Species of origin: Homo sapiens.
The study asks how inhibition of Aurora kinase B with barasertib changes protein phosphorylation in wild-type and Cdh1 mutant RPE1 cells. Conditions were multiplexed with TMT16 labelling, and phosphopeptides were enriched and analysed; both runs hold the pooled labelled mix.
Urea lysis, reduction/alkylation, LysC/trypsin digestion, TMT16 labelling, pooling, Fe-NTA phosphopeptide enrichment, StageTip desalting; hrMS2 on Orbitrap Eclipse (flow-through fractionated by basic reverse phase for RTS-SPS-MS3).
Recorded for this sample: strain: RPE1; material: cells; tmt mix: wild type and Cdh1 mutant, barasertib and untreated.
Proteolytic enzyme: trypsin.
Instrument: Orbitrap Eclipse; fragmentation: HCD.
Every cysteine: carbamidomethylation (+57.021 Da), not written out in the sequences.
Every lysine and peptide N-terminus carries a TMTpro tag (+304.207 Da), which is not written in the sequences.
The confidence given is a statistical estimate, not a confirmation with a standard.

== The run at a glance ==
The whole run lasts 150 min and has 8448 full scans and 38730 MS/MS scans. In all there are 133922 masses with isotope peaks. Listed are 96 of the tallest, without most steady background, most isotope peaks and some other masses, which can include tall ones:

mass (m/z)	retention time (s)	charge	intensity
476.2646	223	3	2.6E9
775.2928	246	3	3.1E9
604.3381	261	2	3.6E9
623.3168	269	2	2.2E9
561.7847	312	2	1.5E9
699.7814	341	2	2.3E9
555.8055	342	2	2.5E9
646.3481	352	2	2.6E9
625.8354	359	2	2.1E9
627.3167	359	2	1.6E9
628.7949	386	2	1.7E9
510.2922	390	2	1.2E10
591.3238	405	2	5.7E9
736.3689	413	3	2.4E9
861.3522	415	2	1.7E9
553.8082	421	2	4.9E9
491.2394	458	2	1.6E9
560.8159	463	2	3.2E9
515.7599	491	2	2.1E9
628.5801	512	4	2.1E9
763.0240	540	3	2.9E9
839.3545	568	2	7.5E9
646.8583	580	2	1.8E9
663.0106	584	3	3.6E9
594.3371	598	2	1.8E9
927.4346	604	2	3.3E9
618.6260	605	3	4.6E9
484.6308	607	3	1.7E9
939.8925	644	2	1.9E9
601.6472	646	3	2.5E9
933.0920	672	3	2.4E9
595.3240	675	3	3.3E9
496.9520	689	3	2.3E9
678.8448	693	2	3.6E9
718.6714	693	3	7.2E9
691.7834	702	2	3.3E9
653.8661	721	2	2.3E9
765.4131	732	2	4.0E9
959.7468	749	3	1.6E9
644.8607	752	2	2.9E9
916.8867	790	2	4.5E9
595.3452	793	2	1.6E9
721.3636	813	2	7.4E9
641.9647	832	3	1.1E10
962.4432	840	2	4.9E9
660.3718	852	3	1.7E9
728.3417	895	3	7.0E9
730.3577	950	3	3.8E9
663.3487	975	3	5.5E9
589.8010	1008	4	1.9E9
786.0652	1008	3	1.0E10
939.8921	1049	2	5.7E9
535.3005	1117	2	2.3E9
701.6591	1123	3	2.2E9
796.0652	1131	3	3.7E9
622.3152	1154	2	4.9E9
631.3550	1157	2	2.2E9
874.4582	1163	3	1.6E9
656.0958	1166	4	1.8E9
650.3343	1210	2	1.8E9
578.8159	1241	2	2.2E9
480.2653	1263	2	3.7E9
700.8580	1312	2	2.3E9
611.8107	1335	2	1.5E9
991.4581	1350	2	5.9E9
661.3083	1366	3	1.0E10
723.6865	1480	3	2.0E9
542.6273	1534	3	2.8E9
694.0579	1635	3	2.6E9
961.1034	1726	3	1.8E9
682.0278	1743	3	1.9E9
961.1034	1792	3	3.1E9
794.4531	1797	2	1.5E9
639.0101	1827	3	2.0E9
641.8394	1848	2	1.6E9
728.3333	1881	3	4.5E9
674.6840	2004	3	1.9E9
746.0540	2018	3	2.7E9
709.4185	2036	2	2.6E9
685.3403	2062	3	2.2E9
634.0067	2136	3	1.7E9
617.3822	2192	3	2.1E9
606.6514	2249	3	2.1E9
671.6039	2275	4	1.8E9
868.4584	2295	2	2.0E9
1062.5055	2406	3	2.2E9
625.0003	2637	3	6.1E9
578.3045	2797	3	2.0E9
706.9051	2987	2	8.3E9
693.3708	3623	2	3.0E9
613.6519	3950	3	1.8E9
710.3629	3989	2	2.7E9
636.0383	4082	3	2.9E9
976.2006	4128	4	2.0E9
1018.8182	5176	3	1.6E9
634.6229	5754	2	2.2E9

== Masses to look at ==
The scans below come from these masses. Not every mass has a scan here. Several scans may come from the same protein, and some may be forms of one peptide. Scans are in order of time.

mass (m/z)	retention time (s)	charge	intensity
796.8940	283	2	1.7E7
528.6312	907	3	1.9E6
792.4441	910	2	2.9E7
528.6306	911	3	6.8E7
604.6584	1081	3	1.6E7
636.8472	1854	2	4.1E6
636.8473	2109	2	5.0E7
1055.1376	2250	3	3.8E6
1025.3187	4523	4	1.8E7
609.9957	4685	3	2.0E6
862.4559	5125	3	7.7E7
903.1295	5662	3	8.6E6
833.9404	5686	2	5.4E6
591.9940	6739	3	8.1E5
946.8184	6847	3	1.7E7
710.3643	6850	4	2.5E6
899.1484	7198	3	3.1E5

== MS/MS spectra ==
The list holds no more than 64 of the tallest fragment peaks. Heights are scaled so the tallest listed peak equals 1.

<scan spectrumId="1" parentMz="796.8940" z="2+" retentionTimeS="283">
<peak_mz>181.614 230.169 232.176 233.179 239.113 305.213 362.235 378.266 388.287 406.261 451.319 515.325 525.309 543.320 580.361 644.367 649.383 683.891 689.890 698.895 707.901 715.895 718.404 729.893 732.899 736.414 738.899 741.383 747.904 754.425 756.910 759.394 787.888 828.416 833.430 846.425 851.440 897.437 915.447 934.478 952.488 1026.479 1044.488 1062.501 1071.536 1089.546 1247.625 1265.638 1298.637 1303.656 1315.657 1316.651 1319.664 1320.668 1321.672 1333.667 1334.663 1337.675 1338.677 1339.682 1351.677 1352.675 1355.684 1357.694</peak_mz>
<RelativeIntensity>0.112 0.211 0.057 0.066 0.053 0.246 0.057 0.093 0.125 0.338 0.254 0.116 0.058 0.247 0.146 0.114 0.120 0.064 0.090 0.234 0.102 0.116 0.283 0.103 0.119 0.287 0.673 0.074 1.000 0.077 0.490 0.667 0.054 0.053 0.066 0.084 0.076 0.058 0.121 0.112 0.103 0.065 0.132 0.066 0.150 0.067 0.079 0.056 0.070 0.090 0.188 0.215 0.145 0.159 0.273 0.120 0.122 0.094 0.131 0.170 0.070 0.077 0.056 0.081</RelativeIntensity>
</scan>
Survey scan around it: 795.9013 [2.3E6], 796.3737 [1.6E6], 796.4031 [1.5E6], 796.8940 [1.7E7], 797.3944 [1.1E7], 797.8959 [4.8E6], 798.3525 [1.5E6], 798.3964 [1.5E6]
Suggested sequence: THTDSS(ph)EK [very high]
Protein: Golgi resident protein GCP60 (ACBD3, Q9H3P7)
Fragment matches: 451.319 y(1), 580.361 y(2), 406.261 b(1), 543.320 b(2), 644.367 b(3), 759.394 b(4), 846.425 b(5), 649.383 y(3)-H3PO4, 736.414 y(4)-H3PO4, 851.440 y(5)-H3PO4, 952.488 y(6)-H3PO4, 1089.546 y(7)-H3PO4, 525.309 b(2)-H2O, 741.383 b(4)-H2O, 828.416 b(5)-H2O, 915.447 b(6)-H3PO4, 1044.488 b(7)-H3PO4, 378.266 a(1), 515.325 a(2), 747.904 p-H3PO4++, 787.888 p-H2O++, 239.113 int HT, 305.213 tag ion

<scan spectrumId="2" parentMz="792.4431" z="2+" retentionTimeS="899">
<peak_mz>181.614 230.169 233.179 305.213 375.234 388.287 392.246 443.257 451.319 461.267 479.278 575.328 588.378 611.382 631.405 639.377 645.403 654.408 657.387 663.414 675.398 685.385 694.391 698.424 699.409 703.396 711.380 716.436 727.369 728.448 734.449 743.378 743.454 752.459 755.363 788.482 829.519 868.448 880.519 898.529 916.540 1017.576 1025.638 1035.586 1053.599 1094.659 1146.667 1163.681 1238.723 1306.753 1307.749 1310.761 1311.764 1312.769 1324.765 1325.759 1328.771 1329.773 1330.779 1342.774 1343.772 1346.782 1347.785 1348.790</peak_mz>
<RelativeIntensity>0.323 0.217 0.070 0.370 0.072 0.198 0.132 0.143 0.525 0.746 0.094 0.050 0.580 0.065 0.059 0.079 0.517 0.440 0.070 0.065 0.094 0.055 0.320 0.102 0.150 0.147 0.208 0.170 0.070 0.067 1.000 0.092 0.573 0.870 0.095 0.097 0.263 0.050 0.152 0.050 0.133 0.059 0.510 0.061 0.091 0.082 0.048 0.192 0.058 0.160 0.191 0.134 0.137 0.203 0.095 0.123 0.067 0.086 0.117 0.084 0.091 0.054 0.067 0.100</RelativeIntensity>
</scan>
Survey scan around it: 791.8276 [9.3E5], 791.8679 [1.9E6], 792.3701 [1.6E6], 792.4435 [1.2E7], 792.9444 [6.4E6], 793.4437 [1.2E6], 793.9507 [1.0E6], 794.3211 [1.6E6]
Suggested sequence: SS(ph)PVLQHK [very high]
Protein: Girdin (CCDC88A, Q3V6T2)
Fragment matches: 451.319 y(1), 588.378 y(2), 716.436 y(3), 829.519 y(4), 1025.638 y(6), 392.246 b(1), 755.363 b(4), 868.448 b(5), 698.424 y(3)-H2O, 699.409 y(3)-NH3, 1094.659 y(7)-H3PO4, 461.267 b(2)-H3PO4, 657.387 b(4)-H3PO4, 898.529 b(6)-H3PO4, 1035.586 b(7)-H3PO4, 727.369 a(4), 743.454 p-H3PO4++, 575.328 int PVLQH, 305.213 tag ion

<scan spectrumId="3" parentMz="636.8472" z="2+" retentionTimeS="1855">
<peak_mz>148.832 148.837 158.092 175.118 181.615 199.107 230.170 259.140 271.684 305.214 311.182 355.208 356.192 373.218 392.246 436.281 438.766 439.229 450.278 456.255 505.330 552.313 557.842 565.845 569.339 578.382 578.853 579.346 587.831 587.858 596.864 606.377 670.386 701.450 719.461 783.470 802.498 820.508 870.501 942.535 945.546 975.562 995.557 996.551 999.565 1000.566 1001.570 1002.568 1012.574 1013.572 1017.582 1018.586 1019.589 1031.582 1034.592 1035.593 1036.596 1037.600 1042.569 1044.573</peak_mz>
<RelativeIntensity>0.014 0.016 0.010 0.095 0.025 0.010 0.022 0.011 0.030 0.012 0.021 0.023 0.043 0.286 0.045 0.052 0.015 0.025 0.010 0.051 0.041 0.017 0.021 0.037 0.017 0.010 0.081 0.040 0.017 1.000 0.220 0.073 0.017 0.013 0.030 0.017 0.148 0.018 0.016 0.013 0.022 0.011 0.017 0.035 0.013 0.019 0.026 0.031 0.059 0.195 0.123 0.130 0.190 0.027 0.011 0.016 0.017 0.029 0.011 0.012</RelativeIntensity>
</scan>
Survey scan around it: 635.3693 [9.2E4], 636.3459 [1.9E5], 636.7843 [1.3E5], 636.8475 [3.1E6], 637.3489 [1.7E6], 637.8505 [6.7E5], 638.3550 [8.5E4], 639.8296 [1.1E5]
Suggested sequence: SLTLT(ph)PTR [very high]
Protein: Girdin (CCDC88A, Q3V6T2)
Fragment matches: 175.118 y(1), 373.218 y(3), 392.246 b(1), 505.330 b(2), 606.377 b(3), 719.461 b(4), 158.092 y(1)-NH3, 259.140 y(2)-NH3, 355.208 y(3)-H2O, 356.192 y(3)-NH3, 456.255 y(4)-H3PO4, 569.339 y(5)-H3PO4, 670.386 y(6)-H3PO4, 783.470 y(7)-H3PO4, 701.450 b(4)-H2O, 802.498 b(5)-H3PO4, 578.382 a(3), 587.858 p-H3PO4++, 199.107 int PT, 305.214 tag ion

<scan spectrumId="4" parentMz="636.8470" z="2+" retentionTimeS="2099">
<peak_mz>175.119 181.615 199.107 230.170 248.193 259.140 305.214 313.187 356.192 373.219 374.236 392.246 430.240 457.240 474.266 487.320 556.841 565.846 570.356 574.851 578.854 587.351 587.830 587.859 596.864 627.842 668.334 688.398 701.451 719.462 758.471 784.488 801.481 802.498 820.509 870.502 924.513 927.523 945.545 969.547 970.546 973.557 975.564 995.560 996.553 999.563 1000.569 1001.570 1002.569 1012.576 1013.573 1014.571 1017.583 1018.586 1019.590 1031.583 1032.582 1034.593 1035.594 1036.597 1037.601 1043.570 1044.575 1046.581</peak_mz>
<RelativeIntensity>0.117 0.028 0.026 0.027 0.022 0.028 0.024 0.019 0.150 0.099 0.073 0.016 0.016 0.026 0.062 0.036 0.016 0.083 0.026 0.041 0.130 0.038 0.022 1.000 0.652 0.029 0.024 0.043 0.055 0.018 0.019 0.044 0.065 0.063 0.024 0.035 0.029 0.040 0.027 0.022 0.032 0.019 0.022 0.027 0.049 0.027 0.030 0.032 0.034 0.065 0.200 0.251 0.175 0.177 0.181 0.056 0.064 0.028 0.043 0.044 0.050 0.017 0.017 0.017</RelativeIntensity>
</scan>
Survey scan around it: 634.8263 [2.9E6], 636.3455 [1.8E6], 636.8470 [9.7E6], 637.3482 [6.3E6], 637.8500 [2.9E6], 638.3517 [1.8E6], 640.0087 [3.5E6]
Suggested sequence: S(ph)LTLTPTR [very high]
Protein: Girdin (CCDC88A, Q3V6T2)
Fragment matches: 175.119 y(1), 373.219 y(3), 474.266 y(4), 587.351 y(5), 688.398 y(6), 801.481 y(7), 259.140 y(2)-NH3, 356.192 y(3)-NH3, 457.240 y(4)-NH3, 487.320 b(2)-H3PO4, 668.334 b(3)-H2O, 701.451 b(4)-H3PO4, 802.498 b(5)-H3PO4, 587.859 p-H3PO4++, 627.842 p-H2O++, 305.214 tag ion

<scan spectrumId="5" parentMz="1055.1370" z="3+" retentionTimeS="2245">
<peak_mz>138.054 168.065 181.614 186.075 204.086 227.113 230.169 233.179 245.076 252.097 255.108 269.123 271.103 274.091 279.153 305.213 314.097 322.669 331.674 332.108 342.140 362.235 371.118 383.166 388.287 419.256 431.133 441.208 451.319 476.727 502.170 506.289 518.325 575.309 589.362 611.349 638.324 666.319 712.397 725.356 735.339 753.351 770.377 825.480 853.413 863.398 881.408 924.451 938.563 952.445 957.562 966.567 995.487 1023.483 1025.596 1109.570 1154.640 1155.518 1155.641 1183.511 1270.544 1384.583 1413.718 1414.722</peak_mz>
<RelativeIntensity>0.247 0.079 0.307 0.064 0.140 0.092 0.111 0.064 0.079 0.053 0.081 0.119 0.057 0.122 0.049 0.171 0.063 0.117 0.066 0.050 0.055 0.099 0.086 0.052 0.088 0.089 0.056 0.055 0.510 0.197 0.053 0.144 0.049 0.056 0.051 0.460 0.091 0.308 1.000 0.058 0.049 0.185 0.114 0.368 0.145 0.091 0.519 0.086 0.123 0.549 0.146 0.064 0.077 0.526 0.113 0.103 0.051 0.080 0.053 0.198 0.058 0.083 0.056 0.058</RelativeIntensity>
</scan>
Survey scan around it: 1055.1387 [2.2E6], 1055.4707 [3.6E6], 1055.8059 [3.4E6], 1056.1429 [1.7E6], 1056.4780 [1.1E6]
Suggested sequence: GGSCSQAACSNS(ph)AQGSDESLITCK [high]; or GGSCSQAACSNSAQGS(ph)DESLITCK [very low]
Localization is not certain.
Protein: HLA class I histocompatibility antigen, C alpha chain (HLA-C, P10321)
Fragment matches (first sequence): 451.319 y(1), 611.349 y(2), 712.397 y(3), 825.480 y(4), 938.563 y(5), 1025.596 y(6), 1154.640 y(7), 1413.718 y(10), 362.235 b(1), 419.256 b(2), 506.289 b(3), 666.319 b(4), 753.351 b(5), 881.408 b(6), 952.445 b(7), 1023.483 b(8), 1183.511 b(9), 1270.544 b(10), 1384.583 b(11), 735.339 b(5)-H2O, 863.398 b(6)-H2O, 638.324 a(4), 725.356 a(5), 853.413 a(6), 924.451 a(7), 995.487 a(8), 1155.518 a(9), 245.076 int DE, 314.097 int SDE-H2O, 332.108 int SDE, 305.213 tag ion, 1155.641 y(7) iso1, 1414.722 y(10) iso1

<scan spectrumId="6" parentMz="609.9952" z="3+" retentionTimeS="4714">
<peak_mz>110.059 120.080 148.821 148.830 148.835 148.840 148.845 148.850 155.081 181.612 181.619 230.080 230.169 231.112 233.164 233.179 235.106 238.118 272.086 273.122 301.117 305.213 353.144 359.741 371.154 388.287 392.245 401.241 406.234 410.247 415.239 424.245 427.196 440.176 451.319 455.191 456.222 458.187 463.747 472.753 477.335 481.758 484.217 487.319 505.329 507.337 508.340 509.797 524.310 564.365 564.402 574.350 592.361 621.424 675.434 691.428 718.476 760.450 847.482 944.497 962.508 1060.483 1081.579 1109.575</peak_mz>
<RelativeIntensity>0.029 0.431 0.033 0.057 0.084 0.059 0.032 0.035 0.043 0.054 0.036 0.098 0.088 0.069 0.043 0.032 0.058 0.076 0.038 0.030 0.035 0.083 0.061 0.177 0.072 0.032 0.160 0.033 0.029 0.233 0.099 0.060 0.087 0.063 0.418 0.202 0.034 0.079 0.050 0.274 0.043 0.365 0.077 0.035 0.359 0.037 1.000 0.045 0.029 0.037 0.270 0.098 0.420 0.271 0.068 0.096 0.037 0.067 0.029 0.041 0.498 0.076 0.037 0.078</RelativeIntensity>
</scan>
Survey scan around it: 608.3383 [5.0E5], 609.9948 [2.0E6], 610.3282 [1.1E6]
Suggested sequence: SLSVS(ph)SDFLGK [moderate]; or SLSVSS(ph)DFLGK [very low]
Localization is not certain.
Protein: Girdin (CCDC88A, Q3V6T2)
Fragment matches (first sequence): 451.319 y(1), 508.340 y(2), 621.424 y(3), 392.245 b(1), 505.329 b(2), 592.361 b(3), 691.428 b(4), 1060.483 b(7), 487.319 b(2)-H2O, 574.350 b(3)-H2O, 760.450 b(5)-H3PO4, 847.482 b(6)-H3PO4, 962.508 b(7)-H3PO4, 1109.575 b(8)-H3PO4, 477.335 a(2), 564.365 a(3), 120.080 immonium F, 305.213 tag ion

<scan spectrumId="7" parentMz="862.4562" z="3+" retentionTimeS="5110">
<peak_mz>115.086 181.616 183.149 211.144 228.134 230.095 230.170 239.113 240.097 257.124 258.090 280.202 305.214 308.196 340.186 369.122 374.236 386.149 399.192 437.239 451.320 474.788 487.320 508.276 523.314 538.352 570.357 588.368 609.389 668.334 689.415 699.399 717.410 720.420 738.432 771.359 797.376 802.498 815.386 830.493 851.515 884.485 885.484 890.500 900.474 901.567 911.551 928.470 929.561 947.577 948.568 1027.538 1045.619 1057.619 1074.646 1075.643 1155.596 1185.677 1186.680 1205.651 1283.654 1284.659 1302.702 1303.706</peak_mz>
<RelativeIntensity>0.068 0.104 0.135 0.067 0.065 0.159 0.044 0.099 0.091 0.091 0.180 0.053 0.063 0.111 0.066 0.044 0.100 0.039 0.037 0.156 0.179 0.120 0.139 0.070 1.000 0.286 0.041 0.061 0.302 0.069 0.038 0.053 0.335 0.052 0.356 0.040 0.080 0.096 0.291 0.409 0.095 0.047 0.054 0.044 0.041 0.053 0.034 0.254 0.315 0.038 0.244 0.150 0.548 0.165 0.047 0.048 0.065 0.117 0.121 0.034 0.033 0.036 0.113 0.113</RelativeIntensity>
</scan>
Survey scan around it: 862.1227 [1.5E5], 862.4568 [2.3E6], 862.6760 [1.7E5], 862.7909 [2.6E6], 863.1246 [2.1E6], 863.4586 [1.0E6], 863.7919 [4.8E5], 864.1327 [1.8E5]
Suggested sequence: S(ph)LTELVQQPCPPIEASK [very high]
Protein: Homeobox protein cut-like 1 (CUX1, P39880)
Fragment matches: 451.320 y(1), 538.352 y(2), 609.389 y(3), 738.432 y(4), 851.515 y(5), 948.568 y(6), 474.788 y(6)++, 1045.619 y(7), 523.314 y(7)++, 1205.651 y(8), 1302.702 y(9), 815.386 b(4), 928.470 b(5), 1027.538 b(6), 1155.596 b(7), 1283.654 b(8), 720.420 y(4)-H2O, 487.320 b(2)-H3PO4, 588.368 b(3)-H3PO4, 668.334 b(3)-H2O, 717.410 b(4)-H3PO4, 797.376 b(4)-H2O, 830.493 b(5)-H3PO4, 929.561 b(6)-H3PO4, 1057.619 b(7)-H3PO4, 1185.677 b(8)-H3PO4, 900.474 a(5), 183.149 int PI-CO, 211.144 int PI, 228.134 int VQ, 230.095 int PC-CO, 257.124 int QQ, 258.090 int PC, 308.196 int PPI, 340.186 int PIE, 386.149 int QPC, 437.239 int PPIE, 508.276 int PPIEA, 305.214 tag ion, 1186.680 b(8)-H3PO4 iso1, 1284.659 b(8) iso1, 1303.706 y(9) iso1

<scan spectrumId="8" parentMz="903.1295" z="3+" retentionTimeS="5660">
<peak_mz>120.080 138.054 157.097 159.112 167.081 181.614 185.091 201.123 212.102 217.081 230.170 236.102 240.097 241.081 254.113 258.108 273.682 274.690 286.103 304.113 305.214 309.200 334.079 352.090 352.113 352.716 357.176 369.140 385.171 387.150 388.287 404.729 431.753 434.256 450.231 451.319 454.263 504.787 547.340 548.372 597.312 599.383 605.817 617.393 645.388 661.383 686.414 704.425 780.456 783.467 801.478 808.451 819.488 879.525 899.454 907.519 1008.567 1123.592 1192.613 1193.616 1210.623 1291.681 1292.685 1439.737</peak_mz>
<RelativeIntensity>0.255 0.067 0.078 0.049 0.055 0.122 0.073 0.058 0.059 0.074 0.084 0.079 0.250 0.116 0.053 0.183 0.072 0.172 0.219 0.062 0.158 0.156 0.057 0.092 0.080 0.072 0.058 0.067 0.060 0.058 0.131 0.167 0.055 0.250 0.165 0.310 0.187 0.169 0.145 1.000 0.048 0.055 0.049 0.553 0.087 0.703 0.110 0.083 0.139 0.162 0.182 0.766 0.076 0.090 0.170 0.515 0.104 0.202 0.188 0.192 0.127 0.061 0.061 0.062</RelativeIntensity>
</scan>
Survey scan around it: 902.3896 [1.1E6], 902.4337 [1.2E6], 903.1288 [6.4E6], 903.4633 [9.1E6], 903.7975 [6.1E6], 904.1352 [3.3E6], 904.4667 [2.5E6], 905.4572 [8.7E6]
Suggested sequence: ELNFVTDSVEQELPSS(ph)PK [very high]
Protein: Centrosomal protein of 76 kDa (CEP76, Q8TAP6)
Fragment matches: 451.319 y(1), 548.372 y(2), 274.690 y(2)++, 899.454 y(5), 450.231 y(5)++, 434.256 b(1), 547.340 b(2), 661.383 b(3), 808.451 b(4), 907.519 b(5), 1008.567 b(6), 1123.592 b(7), 1210.623 b(8), 617.393 y(3)-H3PO4, 309.200 y(3)-H3PO4++, 704.425 y(4)-H3PO4, 352.716 y(4)-H3PO4++, 801.478 y(5)-H3PO4, 1192.613 b(8)-H2O, 1291.681 b(9)-H2O, 780.456 a(4), 879.525 a(5), 157.097 int PS-CO, 167.081 int PS-H2O, 185.091 int PS, 201.123 int VT, 217.081 int TD, 240.097 int EQ-H2O, 258.108 int EQ, 286.103 int TDS-H2O, 304.113 int TDS, 334.079 int PSS(ph)-H2O, 352.090 int PSS(ph), 357.176 int VEQ, 369.140 int EQE-H2O, 387.150 int EQE, 120.080 immonium F, 305.214 tag ion, 1193.616 b(8)-H2O iso1, 1292.685 b(9)-H2O iso1

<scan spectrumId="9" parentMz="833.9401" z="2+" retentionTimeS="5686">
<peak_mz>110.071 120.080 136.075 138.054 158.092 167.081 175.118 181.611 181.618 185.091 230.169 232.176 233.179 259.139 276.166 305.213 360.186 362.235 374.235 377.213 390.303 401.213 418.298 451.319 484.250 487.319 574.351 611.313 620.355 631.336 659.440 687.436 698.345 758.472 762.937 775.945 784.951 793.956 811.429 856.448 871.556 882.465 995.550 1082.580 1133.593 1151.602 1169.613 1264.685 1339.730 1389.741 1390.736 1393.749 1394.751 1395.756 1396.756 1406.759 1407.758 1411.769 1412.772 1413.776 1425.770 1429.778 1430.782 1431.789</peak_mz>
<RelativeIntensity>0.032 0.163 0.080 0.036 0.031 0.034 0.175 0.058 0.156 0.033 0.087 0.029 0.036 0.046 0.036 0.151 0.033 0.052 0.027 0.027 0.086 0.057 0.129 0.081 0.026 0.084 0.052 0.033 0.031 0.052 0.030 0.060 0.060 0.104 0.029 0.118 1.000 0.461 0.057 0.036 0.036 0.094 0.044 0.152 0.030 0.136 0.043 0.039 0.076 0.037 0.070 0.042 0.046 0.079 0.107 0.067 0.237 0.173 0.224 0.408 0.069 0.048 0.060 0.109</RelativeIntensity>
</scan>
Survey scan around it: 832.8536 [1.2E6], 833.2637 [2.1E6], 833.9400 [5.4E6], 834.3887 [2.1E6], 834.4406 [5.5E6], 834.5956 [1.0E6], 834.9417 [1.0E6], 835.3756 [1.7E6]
Suggested sequence: LS(ph)SLALSSFTTR [very high]
Protein: Phospholipid-transporting ATPase ID (ATP8B2, P98198)
Fragment matches: 175.118 y(1), 276.166 y(2), 377.213 y(3), 611.313 y(5), 698.345 y(6), 811.429 y(7), 882.465 y(8), 995.550 y(9), 1082.580 y(10), 418.298 b(1), 856.448 b(5), 158.092 y(1)-NH3, 259.139 y(2)-NH3, 360.186 y(3)-NH3, 1151.602 y(11)-H3PO4, 487.319 b(2)-H3PO4, 574.351 b(3)-H3PO4, 687.436 b(4)-H3PO4, 758.472 b(5)-H3PO4, 871.556 b(6)-H3PO4, 390.303 a(1), 784.951 p-H3PO4++, 120.080 immonium F, 305.213 tag ion

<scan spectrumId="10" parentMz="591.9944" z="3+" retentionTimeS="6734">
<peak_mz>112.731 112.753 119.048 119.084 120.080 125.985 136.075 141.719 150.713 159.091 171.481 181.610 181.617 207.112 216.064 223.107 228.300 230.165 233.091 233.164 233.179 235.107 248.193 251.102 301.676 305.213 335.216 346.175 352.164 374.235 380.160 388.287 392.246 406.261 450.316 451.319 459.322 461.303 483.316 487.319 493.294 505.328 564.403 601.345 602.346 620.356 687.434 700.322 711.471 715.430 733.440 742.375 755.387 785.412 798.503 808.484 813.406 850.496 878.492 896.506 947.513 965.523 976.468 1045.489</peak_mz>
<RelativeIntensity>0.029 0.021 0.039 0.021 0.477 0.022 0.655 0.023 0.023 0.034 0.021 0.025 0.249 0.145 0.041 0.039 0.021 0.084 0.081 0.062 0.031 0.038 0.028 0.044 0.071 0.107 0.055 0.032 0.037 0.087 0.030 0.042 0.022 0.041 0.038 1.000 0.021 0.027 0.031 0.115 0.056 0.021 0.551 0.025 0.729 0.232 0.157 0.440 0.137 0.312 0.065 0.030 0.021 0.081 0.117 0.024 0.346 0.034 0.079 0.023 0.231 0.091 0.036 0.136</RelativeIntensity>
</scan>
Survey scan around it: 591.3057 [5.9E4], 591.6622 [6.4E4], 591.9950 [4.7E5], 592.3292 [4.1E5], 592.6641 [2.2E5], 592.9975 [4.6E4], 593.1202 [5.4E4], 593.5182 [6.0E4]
Suggested sequence: S(ph)LDIYSFIK [very high]
Protein: Translation initiation factor eIF2B subunit gamma (EIF2B3, Q9NR50)
Fragment matches: 451.319 y(1), 564.403 y(2), 711.471 y(3), 798.503 y(4), 700.322 b(3), 813.406 b(4), 976.468 b(5), 487.319 b(2)-H3PO4, 602.346 b(3)-H3PO4, 715.430 b(4)-H3PO4, 878.492 b(5)-H3PO4, 965.523 b(6)-H3PO4, 1045.489 b(6)-H2O, 785.412 a(4), 207.112 int SF-CO, 223.107 int YS-CO, 233.091 int YS-H2O, 235.107 int SF, 251.102 int YS, 120.080 immonium F, 136.075 immonium Y, 305.213 tag ion

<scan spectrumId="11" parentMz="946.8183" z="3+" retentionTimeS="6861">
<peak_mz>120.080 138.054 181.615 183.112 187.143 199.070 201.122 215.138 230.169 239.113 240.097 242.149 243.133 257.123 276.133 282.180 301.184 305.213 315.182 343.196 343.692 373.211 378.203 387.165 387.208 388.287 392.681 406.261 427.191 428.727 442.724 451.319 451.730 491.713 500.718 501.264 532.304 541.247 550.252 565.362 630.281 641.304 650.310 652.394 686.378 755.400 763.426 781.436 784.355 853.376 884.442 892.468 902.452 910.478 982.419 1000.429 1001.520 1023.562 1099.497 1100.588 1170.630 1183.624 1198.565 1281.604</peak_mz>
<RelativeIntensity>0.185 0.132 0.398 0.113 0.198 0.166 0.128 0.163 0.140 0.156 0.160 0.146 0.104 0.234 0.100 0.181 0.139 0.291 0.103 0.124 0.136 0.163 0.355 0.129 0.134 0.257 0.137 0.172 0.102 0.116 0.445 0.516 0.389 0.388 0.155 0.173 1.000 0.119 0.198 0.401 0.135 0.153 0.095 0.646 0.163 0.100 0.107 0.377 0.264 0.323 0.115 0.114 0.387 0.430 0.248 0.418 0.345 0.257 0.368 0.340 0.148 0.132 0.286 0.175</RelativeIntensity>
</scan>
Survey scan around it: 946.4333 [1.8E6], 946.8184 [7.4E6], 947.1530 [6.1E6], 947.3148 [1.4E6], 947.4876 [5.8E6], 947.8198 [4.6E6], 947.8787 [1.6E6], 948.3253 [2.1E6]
Suggested sequence: TGS(ph)PGSEVVTLQQFLEESNK [very high]
Protein: Girdin (CCDC88A, Q3V6T2)
Fragment matches: 451.319 y(1), 565.362 y(2), 652.394 y(3), 781.436 y(4), 910.478 y(5), 1023.562 y(6), 1170.630 y(7), 406.261 b(1), 630.281 b(3), 784.355 b(5), 1000.429 b(7), 1099.497 b(8), 1198.565 b(9), 763.426 y(4)-H2O, 892.468 y(5)-H2O, 532.304 b(3)-H3PO4, 686.378 b(5)-H3PO4, 853.376 b(6)-H2O, 902.452 b(7)-H3PO4, 982.419 b(7)-H2O, 1001.520 b(8)-H3PO4, 1100.588 b(9)-H3PO4, 1281.604 b(10)-H2O, 183.112 int VT-H2O, 187.143 int TL-CO, 201.122 int VT, 215.138 int TL, 242.149 int LQ, 243.133 int LE, 257.123 int QQ, 276.133 int QF, 343.196 int TLQ, 120.080 immonium F, 305.213 tag ion

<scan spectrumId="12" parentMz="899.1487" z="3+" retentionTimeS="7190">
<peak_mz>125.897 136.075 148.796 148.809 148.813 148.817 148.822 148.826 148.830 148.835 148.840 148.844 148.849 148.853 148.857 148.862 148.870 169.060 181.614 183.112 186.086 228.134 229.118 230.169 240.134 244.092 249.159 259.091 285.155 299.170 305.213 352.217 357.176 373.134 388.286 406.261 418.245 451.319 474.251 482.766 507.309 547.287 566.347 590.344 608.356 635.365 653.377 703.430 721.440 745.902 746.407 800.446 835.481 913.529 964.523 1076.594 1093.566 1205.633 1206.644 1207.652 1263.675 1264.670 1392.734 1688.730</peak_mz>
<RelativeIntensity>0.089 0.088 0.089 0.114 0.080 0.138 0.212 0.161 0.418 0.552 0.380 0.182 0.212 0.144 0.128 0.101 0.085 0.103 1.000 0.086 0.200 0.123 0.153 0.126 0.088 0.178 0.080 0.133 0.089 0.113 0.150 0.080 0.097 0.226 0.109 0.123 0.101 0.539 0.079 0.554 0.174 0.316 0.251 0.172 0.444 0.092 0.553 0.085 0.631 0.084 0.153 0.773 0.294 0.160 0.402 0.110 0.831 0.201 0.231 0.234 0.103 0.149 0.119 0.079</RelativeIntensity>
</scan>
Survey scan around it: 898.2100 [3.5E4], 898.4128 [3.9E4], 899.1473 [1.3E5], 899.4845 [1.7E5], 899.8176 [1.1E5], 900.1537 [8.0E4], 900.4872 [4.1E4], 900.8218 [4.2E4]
Suggested sequence: TTTLNEELGQVEYIFSDK [very high]
Protein: Phospholipid-transporting ATPase ID (ATP8B2, P98198)
Fragment matches: 451.319 y(1), 566.347 y(2), 653.377 y(3), 800.446 y(4), 913.529 y(5), 1076.594 y(6), 1205.633 y(7), 406.261 b(1), 507.309 b(2), 608.356 b(3), 721.440 b(4), 835.481 b(5), 964.523 b(6), 1093.566 b(7), 1206.644 b(8), 1263.675 b(9), 635.365 y(3)-H2O, 590.344 b(3)-H2O, 703.430 b(4)-H2O, 186.086 int GQ, 228.134 int LN, 229.118 int VE, 244.092 int NE, 259.091 int EE, 285.155 int GQV, 299.170 int LGQ, 357.176 int LNE, 373.134 int NEE, 136.075 immonium Y, 305.213 tag ion, 1207.652 b(8) iso1, 1264.670 b(9) iso1

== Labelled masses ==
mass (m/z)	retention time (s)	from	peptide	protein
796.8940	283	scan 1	THTDSS(ph)EK	ACBD3
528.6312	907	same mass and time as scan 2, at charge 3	SS(ph)PVLQHK	CCDC88A
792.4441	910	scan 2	SS(ph)PVLQHK	CCDC88A
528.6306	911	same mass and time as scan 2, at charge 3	SS(ph)PVLQHK	CCDC88A
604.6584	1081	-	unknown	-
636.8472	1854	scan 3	SLTLT(ph)PTR	CCDC88A
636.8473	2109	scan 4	S(ph)LTLTPTR	CCDC88A
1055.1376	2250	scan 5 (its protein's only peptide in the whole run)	GGSCSQAACSNS(ph)AQGSDESLITCK (site uncertain)	HLA-C (rests on one peptide)
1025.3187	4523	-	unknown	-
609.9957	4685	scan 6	SLSVS(ph)SDFLGK (site uncertain)	CCDC88A
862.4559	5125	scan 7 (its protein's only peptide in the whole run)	S(ph)LTELVQQPCPPIEASK	CUX1 (rests on one peptide)
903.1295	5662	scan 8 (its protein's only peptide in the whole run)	ELNFVTDSVEQELPSS(ph)PK	CEP76 (rests on one peptide)
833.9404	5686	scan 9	LS(ph)SLALSSFTTR	ATP8B2
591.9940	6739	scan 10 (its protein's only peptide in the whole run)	S(ph)LDIYSFIK	EIF2B3 (rests on one peptide)
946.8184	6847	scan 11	TGS(ph)PGSEVVTLQQFLEESNK	CCDC88A
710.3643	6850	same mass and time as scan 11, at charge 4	TGS(ph)PGSEVVTLQQFLEESNK	CCDC88A
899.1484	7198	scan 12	TTTLNEELGQVEYIFSDK	ATP8B2

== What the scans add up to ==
- Scans 2, 3, 4, 6 and 11: 4 peptides of Girdin (CCDC88A, Q3V6T2). These scans cover residues 1417-1424, 1652-1659, 1673-1692 and 1713-1723 of its 1871 residues.
- Scans 9 and 12: 2 peptides of Phospholipid-transporting ATPase ID (ATP8B2, P98198). These scans cover residues 395-412 and 1168-1179 of its 1209 residues.